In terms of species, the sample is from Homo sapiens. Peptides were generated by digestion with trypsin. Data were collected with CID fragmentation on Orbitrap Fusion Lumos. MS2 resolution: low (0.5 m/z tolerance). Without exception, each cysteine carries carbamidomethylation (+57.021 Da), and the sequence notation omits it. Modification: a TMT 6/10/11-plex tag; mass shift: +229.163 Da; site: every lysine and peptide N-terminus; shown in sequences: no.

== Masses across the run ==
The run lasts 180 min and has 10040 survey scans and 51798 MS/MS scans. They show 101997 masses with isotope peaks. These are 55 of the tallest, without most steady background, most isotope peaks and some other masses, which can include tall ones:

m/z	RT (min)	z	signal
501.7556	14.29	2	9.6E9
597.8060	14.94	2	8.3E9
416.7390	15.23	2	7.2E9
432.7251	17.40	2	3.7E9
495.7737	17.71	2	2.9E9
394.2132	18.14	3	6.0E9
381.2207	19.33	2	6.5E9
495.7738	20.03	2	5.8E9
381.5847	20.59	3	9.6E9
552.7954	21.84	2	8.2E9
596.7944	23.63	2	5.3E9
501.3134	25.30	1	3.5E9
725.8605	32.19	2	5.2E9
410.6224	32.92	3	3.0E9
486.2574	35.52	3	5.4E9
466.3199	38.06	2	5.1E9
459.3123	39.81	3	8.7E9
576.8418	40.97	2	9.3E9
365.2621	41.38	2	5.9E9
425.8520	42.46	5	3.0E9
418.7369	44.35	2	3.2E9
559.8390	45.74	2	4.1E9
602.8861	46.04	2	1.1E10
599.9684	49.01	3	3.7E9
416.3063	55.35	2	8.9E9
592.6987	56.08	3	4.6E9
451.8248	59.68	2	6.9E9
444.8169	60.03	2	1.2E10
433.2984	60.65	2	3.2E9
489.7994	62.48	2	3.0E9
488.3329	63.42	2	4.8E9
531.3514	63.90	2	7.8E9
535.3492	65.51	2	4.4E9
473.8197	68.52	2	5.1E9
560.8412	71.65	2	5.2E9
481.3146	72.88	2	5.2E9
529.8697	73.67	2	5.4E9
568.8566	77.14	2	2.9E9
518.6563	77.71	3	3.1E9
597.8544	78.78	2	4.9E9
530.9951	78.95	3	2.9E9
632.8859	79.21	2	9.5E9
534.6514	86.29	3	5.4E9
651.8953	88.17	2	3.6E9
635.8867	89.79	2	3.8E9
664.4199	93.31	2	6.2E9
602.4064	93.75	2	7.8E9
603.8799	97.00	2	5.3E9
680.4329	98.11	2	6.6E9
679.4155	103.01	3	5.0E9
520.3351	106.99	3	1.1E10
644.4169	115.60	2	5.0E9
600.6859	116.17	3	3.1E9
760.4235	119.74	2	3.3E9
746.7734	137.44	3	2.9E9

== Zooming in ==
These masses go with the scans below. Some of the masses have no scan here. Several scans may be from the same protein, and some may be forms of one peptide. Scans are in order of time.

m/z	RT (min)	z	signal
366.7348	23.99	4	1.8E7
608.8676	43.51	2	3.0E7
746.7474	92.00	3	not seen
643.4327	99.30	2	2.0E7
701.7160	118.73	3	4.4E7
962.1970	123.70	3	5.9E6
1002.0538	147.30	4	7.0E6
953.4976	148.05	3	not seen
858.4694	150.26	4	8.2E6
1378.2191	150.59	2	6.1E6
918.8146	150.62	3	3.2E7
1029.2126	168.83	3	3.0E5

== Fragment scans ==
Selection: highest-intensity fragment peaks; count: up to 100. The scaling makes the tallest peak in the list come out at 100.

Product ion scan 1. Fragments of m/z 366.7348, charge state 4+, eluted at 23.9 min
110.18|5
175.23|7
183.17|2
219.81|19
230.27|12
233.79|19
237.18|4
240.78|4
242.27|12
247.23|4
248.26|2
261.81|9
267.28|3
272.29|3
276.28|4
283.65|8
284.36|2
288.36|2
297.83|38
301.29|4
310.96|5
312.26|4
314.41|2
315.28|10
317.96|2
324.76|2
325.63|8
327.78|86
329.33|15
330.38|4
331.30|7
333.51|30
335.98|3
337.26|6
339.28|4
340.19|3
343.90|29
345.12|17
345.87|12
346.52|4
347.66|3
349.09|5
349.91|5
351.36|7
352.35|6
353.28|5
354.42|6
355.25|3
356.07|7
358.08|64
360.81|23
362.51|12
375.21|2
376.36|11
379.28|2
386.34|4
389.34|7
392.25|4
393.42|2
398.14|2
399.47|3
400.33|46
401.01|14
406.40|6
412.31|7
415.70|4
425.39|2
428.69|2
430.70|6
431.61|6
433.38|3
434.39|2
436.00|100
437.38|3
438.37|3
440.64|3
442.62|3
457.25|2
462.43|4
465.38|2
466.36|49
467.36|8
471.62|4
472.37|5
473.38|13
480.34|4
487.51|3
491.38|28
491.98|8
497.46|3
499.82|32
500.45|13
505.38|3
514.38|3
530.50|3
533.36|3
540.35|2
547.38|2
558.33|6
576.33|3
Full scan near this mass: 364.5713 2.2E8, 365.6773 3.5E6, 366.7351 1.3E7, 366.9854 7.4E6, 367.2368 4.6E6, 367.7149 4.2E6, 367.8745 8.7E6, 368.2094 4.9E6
Assignments: 376.36 -> y1+; 473.38 -> y2+; 315.28 -> y3++; 400.33 -> y5++; 436.00 -> y6++; 499.82 -> y7++; 329.33 -> b1+; 466.36 -> b2+; 233.79 -> b2++; 297.83 -> b3++; 333.51 -> b4++; 362.51 -> precursor-H2O++++; 467.36 -> b2+ iso1
Proposed peptide: VHQAAVRPK
Conf.: 0.95
Protein: Ribosome biogenesis protein SLX9 homolog (SLX9, Q9NSI2)

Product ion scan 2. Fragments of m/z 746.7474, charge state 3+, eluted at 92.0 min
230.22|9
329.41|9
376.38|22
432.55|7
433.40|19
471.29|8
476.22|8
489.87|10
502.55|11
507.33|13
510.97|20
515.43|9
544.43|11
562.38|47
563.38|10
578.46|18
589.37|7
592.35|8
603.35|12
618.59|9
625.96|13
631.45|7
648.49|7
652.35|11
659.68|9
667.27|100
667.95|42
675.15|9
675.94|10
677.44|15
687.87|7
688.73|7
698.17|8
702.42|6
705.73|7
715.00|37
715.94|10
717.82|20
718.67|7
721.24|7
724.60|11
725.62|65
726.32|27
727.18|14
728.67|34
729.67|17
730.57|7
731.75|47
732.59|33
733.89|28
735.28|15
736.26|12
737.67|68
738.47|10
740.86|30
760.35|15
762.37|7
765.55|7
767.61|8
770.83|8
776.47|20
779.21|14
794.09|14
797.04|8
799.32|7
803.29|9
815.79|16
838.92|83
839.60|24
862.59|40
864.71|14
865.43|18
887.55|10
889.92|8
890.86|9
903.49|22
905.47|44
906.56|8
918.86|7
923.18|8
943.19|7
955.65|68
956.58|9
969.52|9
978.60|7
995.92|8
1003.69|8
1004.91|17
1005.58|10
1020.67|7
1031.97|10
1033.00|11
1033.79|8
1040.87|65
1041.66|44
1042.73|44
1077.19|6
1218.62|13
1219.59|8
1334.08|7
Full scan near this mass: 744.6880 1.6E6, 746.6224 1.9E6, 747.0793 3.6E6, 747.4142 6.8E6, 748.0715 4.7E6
Assignments: 376.38 -> y1+; 433.40 -> y2+; 562.38 -> y3+; 677.44 -> y4+; 776.47 -> y5+; 905.47 -> y6+; 687.87 -> y10++; 737.67 -> y11++; 794.09 -> y12++; 862.59 -> y13++; 955.65 -> y14++; 329.41 -> b1+; 515.43 -> b2+; 652.35 -> b3+; 765.55 -> b4+; 864.71 -> b5+; 667.27 -> b9++; 731.75 -> b10++; 838.92 -> b12++; 903.49 -> b13++; 544.43 -> y3-H2O+; 887.55 -> y6-H2O+; 923.18 -> b14-H2O++; 510.97 -> y7++ or b6++; 1218.62 -> y9+ or b8+; 740.86 -> precursor-H2O+++; 563.38 -> y3+ iso1; 906.56 -> y6+ iso1
Proposed peptide: VWHLVRPTDEVDEGK
Conf.: 0.99
Protein: Plexin-B2 (PLXNB2, O15031)

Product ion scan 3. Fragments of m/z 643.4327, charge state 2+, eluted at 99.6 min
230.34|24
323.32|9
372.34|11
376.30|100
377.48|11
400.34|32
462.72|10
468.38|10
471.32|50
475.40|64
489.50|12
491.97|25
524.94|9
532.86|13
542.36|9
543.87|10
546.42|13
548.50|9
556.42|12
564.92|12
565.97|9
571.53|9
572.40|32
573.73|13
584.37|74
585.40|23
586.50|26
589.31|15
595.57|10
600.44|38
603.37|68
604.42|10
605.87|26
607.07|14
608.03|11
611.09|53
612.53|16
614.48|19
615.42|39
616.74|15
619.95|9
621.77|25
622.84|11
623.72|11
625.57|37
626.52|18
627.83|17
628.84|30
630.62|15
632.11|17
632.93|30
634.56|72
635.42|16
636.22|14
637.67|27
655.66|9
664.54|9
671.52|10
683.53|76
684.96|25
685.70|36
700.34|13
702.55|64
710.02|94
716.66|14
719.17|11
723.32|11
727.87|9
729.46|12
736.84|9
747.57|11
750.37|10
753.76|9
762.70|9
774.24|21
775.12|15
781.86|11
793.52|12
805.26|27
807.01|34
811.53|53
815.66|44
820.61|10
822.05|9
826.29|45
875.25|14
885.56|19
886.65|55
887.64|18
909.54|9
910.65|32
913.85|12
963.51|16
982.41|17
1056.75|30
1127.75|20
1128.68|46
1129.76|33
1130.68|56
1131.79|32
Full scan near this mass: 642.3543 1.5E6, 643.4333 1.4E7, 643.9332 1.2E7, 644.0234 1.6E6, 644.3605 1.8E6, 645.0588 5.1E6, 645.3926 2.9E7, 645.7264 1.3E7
Assignments: 376.30 -> y1+; 475.40 -> y2+; 603.37 -> y3+; 702.55 -> y4+; 815.66 -> y5+; 886.65 -> y6+; 400.34 -> b2+; 471.32 -> b3+; 584.37 -> b4+; 683.53 -> b5+; 811.53 -> b6+; 910.65 -> b7+; 793.52 -> b6-H2O+; 372.34 -> a2+; 634.56 -> precursor-H2O++; 377.48 -> y1+ iso1; 604.42 -> y3+ iso1; 887.64 -> y6+ iso1
Proposed peptide: GLALVQVK
Conf.: 0.99
Protein: Ras-responsive element-binding protein 1 (RREB1, Q92766)

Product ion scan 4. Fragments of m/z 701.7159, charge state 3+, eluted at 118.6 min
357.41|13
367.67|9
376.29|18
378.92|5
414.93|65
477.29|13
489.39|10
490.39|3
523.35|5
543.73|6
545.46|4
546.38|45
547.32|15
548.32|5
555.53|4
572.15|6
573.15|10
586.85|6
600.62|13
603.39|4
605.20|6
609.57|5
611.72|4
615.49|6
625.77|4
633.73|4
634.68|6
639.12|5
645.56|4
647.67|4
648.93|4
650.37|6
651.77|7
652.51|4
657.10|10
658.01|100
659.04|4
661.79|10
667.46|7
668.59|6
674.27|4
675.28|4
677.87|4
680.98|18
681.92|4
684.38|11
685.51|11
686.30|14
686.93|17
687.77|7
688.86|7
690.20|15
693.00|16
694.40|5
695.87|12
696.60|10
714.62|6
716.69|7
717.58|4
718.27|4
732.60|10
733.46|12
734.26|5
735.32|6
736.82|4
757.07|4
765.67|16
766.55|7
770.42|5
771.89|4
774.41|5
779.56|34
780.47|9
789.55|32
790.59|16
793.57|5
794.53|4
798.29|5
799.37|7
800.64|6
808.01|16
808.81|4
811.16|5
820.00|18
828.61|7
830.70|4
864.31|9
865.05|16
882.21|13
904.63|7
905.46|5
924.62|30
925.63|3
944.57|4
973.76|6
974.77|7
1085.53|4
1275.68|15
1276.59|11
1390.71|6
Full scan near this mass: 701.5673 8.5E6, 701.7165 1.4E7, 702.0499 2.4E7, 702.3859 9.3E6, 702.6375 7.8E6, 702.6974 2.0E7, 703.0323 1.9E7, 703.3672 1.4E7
Assignments: 376.29 -> y1+; 489.39 -> y2+; 546.38 -> y3+; 732.60 -> y4+; 789.55 -> y5+; 904.63 -> y6+; 545.46 -> y8++; 1275.68 -> y9+; 1390.71 -> y10+; 357.41 -> b4++; 828.61 -> b5+; 414.93 -> b5++; 1085.53 -> b7+; 600.62 -> b8++; 658.01 -> b9++; 686.30 -> b10++; 779.56 -> b11++; 808.01 -> b12++; 864.31 -> b13++; 490.39 -> y2+ iso1; 547.32 -> y3+ iso1; 790.59 -> y5+ iso1; 1276.59 -> y9+ iso1
Proposed peptide: RIVDDWANDGWGLK
Conf.: 0.99
Protein: Calnexin (CANX, P27824)

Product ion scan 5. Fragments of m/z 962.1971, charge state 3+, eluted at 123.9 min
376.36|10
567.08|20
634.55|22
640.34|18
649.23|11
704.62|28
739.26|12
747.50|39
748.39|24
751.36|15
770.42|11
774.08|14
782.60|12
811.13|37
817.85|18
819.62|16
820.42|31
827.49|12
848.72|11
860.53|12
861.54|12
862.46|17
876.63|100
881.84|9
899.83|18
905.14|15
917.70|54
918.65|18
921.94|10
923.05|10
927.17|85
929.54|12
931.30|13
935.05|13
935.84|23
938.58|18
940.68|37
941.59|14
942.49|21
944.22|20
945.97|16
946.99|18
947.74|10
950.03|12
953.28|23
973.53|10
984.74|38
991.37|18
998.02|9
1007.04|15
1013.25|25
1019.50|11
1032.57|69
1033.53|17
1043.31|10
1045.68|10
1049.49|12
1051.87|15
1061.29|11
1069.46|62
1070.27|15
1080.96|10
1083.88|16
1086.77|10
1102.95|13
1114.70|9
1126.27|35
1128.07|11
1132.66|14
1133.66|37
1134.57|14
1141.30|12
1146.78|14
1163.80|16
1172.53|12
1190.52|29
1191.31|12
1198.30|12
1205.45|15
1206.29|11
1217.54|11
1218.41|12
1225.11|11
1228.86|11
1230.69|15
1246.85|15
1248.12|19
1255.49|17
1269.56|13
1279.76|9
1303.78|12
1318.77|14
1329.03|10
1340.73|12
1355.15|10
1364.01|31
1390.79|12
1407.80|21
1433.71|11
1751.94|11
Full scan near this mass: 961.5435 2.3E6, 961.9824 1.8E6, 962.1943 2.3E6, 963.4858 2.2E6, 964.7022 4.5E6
Assignments: 376.36 -> y1+; 747.50 -> y4+; 860.53 -> y5+; 917.70 -> y6+; 1032.57 -> y7+; 1133.66 -> y8+; 1246.85 -> y9+; 1303.78 -> y10+; 1390.79 -> y11+; 819.62 -> b6+; 1019.50 -> b8+; 1132.66 -> b9+; 567.08 -> b9++; 1279.76 -> b10+; 1407.80 -> b11+; 704.62 -> b11++; 820.42 -> b14++; 1751.94 -> b15+; 876.63 -> b15++; 927.17 -> b16++; 984.74 -> b17++; 1013.25 -> b18++; 1069.46 -> b19++; 1255.49 -> b22++; 1114.70 -> b9-H2O+; 811.13 -> b14-H2O++; 634.55 -> y3+ or b4+; 1126.27 -> y19++ or b20++; 748.39 -> y4+ iso1; 918.65 -> y6+ iso1; 1134.57 -> y8+ iso1
Proposed peptide: GPHLANSILFQSSGLTN[+0.9840]GIIEEK
Conf.: 0.99
Protein: Guanine nucleotide-binding protein-like 3 (GNL3, Q9BVP2)

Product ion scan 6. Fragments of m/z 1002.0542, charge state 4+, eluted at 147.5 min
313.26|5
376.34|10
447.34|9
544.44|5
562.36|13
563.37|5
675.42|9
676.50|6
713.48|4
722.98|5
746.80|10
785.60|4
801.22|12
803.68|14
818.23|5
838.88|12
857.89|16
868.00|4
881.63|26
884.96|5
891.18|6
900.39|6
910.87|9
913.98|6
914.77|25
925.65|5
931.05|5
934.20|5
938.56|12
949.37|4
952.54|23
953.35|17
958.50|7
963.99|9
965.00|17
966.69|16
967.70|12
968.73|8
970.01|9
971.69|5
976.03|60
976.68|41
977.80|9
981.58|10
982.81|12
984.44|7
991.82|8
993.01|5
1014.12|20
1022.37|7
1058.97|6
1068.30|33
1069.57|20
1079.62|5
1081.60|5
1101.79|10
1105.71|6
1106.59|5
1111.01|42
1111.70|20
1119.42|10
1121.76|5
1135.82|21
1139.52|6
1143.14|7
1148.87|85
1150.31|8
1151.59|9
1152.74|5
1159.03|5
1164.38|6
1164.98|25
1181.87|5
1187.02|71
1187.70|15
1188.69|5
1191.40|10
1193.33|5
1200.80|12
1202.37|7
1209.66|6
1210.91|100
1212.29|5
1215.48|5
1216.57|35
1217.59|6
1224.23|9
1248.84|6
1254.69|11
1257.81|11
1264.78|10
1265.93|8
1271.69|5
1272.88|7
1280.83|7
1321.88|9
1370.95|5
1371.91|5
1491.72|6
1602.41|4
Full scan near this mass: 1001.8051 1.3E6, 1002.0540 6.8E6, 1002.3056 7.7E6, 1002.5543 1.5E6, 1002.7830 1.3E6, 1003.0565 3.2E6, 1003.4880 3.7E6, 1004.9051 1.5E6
Assignments: 376.34 -> y1+; 447.34 -> y2+; 562.36 -> y3+; 675.42 -> y4+; 966.69 -> y6+; 1079.62 -> y7+; 1264.78 -> y9+; 934.20 -> y15++; 991.82 -> b14++; 1069.57 -> b16++; 1119.42 -> b17++; 1200.80 -> b18++; 801.22 -> b18+++; 838.88 -> b19+++; 857.89 -> b20+++; 881.63 -> b21+++; 1370.95 -> b22++; 952.54 -> b23+++; 976.03 -> b24+++; 1111.01 -> b27+++; 1187.02 -> b29+++; 544.44 -> y3-H2O+; 746.80 -> b17+++ or y12++; 803.68 -> y5+ or b3+; 1068.30 -> y28+++ or b26+++; 563.37 -> y3+ iso1; 967.70 -> y6+ iso1; 1265.93 -> y9+ iso1
Proposed peptide: SEKELNHLAVDEASGVVYLGAVNALYQLDAK at M+1
Conf.: 0.98
Protein: Plexin-B2 (PLXNB2, O15031)

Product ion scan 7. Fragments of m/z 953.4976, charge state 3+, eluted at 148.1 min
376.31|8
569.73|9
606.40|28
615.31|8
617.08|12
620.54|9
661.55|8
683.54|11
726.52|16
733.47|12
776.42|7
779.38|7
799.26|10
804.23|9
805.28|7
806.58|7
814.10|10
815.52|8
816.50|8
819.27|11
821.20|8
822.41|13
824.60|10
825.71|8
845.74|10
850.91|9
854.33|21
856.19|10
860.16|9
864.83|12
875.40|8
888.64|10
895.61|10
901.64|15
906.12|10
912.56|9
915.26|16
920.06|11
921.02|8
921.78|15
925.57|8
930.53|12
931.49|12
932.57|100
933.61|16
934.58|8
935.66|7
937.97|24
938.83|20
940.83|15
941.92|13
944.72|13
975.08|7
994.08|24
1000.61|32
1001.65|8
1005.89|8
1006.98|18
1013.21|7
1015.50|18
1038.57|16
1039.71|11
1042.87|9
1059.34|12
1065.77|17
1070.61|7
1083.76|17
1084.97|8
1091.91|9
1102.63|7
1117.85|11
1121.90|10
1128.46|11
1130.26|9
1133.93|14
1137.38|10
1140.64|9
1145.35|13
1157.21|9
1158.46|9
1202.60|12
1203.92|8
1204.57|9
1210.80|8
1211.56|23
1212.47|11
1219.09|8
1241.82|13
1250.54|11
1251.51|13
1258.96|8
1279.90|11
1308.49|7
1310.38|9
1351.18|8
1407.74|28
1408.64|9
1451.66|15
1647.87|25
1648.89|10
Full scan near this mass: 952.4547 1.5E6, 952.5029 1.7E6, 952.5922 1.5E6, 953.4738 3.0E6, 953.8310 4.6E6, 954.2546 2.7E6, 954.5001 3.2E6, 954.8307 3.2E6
Assignments: 733.47 -> y5+; 1211.56 -> y10+; 1407.74 -> y12+; 776.42 -> y14++; 1157.21 -> y21++; 901.64 -> b6+; 1250.54 -> b9+; 1451.66 -> b12+; 726.52 -> b12++; 1647.87 -> b14+; 824.60 -> b14++; 1006.98 -> b18++; 1137.38 -> b20++; 1210.80 -> b21++; 1070.61 -> b8-NH3+; 815.52 -> b14-H2O++; 1000.61 -> y8+ or b7+; 1212.47 -> y10+ iso1; 1408.64 -> y12+ iso1; 1648.89 -> b14+ iso1
Proposed peptide: GQMLLEVSYGGSPVPNPGIFFTYR
Conf.: 0.90
Protein: Plexin-B2 (PLXNB2, O15031)

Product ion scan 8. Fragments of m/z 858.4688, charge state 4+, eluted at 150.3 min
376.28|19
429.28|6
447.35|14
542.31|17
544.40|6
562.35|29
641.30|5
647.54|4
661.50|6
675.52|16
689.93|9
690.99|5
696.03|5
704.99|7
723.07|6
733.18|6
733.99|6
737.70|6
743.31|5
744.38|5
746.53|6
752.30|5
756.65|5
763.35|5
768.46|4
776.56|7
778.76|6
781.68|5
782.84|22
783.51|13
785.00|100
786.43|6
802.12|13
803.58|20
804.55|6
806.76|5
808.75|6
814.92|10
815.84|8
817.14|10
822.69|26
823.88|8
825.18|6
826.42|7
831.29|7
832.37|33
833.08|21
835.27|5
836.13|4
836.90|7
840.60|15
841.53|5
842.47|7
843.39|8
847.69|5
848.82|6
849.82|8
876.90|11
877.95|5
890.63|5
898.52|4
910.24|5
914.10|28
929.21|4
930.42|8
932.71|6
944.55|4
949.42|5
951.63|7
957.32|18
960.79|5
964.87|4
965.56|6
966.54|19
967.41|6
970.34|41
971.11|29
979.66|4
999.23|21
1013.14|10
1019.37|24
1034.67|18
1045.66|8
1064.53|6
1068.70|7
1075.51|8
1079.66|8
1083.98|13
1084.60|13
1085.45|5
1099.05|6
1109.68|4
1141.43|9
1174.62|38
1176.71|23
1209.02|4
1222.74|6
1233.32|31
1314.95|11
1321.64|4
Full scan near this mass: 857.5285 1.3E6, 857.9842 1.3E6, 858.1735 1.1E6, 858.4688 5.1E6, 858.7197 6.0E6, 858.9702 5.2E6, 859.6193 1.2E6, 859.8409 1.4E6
Assignments: 376.28 -> y1+; 447.35 -> y2+; 562.35 -> y3+; 675.52 -> y4+; 803.58 -> y5+; 966.54 -> y6+; 1079.66 -> y7+; 1321.64 -> b10+; 782.84 -> b13++; 832.37 -> b14++; 914.10 -> b15++; 970.34 -> b16++; 999.23 -> b17++; 1034.67 -> b18++; 1083.98 -> b19++; 1141.43 -> b20++; 1176.71 -> b21++; 1233.32 -> b22++; 1314.95 -> b23++; 429.28 -> y2-H2O+; 786.43 -> y5-NH3+; 804.55 -> y5+ iso1; 967.41 -> y6+ iso1
Proposed peptide: ELNHLAVDEASGVVYLGAVNALYQLDAK
Conf.: 0.99
Protein: Plexin-B2 (PLXNB2, O15031)

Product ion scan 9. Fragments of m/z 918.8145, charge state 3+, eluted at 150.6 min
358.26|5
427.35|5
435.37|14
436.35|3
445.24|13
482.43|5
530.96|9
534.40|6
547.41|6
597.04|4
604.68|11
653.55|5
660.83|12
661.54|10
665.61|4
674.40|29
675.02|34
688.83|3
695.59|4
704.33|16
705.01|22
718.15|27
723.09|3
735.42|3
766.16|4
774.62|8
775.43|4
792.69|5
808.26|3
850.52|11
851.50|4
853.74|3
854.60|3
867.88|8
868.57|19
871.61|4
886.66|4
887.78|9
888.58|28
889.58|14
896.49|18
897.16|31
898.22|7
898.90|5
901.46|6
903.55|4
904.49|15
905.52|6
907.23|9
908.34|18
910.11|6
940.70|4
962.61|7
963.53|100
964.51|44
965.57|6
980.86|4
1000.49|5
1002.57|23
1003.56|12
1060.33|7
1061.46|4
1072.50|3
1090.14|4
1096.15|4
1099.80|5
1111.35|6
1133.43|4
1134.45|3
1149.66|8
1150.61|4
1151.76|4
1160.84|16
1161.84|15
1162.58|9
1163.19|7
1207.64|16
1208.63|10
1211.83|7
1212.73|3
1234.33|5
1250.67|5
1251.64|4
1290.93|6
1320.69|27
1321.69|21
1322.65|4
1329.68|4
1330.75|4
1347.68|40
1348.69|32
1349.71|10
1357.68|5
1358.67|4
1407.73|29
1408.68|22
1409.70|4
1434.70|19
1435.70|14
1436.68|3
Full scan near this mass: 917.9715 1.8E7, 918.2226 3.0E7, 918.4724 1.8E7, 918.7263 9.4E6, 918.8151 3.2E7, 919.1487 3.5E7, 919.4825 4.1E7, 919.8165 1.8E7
Assignments: 435.37 -> y3+; 534.40 -> y4+; 888.58 -> y7+; 1002.57 -> y8+; 1149.66 -> y9+; 1250.67 -> y10+; 1347.68 -> y11+; 674.40 -> y11++; 1434.70 -> y12+; 718.15 -> y12++; 896.49 -> y15++; 735.42 -> b4+; 850.52 -> b5+; 963.53 -> b6+; 530.96 -> b7++; 1207.64 -> b8+; 1320.69 -> b9+; 660.83 -> b9++; 1407.73 -> b10+; 704.33 -> b10++; 1160.84 -> b18++; 1329.68 -> y11-H2O+; 436.35 -> y3+ iso1; 851.50 -> b5+ iso1; 889.58 -> y7+ iso1; 964.51 -> b6+ iso1; 1003.56 -> y8+ iso1; 1150.61 -> y9+ iso1; 1208.63 -> b8+ iso1; 1251.64 -> y10+ iso1; 1321.69 -> b9+ iso1; 1348.69 -> y11+ iso1; 1408.68 -> b10+ iso1; 1435.70 -> y12+ iso1
Proposed peptide: NYVEDIPFLSPTFNPQEVFIR
Conf.: 0.99
Protein: Lysophosphatidic acid phosphatase type 6 (ACP6, Q9NPH0)

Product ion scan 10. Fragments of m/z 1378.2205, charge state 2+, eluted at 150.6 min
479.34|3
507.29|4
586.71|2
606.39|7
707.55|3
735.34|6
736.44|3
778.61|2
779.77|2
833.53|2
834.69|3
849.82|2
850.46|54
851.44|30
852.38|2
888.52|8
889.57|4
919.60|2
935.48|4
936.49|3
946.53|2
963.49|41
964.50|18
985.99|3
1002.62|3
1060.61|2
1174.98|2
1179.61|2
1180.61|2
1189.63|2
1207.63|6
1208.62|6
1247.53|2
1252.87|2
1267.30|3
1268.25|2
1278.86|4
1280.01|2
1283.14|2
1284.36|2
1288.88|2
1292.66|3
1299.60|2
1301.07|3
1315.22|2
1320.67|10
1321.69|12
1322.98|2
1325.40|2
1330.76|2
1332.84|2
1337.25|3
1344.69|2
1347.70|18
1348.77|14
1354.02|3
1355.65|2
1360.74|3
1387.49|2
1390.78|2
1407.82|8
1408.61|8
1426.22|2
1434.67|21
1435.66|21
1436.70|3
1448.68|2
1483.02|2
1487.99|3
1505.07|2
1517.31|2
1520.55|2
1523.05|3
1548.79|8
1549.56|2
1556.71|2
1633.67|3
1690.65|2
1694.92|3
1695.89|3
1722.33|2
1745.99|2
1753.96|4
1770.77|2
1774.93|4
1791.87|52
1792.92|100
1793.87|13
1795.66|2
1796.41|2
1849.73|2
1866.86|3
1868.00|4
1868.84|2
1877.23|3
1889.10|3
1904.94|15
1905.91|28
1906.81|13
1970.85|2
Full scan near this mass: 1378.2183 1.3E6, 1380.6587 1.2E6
Assignments: 888.52 -> y7+; 1002.62 -> y8+; 1347.70 -> y11+; 1434.67 -> y12+; 1694.92 -> y14+; 1791.87 -> y15+; 1904.94 -> y16+; 507.29 -> b2+; 606.39 -> b3+; 735.34 -> b4+; 850.46 -> b5+; 963.49 -> b6+; 1060.61 -> b7+; 1207.63 -> b8+; 1320.67 -> b9+; 1407.82 -> b10+; 1866.86 -> b14+; 1330.76 -> y11-NH3+; 1774.93 -> y15-NH3+; 833.53 -> b5-NH3+; 1189.63 -> b8-H2O+; 479.34 -> a2+; 935.48 -> a6+; 1179.61 -> a8+; 1292.66 -> a9+; 736.44 -> b4+ iso1; 851.44 -> b5+ iso1; 889.57 -> y7+ iso1; 964.50 -> b6+ iso1; 1348.77 -> y11+ iso1; 1435.66 -> y12+ iso1; 1695.89 -> y14+ iso1
Proposed peptide: NYVEDIPFLSPTFNPQEVFIR at M+1
Conf.: 0.98
Protein: Lysophosphatidic acid phosphatase type 6 (ACP6, Q9NPH0)

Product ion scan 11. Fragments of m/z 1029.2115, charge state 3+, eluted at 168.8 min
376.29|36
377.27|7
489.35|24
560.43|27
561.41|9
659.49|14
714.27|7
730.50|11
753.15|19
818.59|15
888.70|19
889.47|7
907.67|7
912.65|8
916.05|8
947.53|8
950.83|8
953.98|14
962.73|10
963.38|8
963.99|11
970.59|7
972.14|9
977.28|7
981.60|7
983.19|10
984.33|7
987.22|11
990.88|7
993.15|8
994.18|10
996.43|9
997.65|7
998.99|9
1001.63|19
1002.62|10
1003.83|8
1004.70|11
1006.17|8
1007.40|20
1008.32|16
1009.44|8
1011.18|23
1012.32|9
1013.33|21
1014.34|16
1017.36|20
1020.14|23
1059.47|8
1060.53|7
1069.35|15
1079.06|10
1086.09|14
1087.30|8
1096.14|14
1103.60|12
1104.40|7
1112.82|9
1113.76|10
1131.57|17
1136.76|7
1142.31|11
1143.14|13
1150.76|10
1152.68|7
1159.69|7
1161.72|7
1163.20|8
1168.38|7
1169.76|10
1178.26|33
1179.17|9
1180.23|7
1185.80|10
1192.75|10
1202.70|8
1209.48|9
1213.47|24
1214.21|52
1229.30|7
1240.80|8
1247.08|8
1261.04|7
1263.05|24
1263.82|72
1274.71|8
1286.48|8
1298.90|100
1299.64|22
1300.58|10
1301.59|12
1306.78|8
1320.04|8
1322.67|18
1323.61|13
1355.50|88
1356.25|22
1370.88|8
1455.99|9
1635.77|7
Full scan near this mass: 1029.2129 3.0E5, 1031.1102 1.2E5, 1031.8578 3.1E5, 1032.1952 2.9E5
Assignments: no ion series assigned
Proposed peptide: no confident match

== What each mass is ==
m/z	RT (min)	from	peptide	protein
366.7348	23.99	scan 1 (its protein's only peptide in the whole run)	VHQAAVRPK	SLX9 (rests on one peptide)
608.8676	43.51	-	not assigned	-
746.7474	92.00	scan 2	VWHLVRPTDEVDEGK	PLXNB2
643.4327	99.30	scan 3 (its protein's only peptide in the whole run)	GLALVQVK	RREB1 (rests on one peptide)
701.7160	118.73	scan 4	RIVDDWANDGWGLK	CANX
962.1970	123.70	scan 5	GPHLANSILFQSSGLTN[+0.9840]GIIEEK	GNL3
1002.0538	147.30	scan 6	SEKELNHLAVDEASGVVYLGAVNALYQLDAK at M+1	PLXNB2
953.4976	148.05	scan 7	GQMLLEVSYGGSPVPNPGIFFTYR	PLXNB2
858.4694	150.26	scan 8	ELNHLAVDEASGVVYLGAVNALYQLDAK	PLXNB2
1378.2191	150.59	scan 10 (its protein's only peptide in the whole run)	NYVEDIPFLSPTFNPQEVFIR at M+1	ACP6 (rests on one peptide)
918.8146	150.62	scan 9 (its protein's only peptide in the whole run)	NYVEDIPFLSPTFNPQEVFIR	ACP6 (rests on one peptide)
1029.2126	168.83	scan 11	not assigned	-

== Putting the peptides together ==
- Scans 2, 6, 7 and 8: 4 peptides of Plexin-B2 (PLXNB2, O15031). These scans cover residues 30-60, 957-980 and 1588-1602 of its 1838 residues.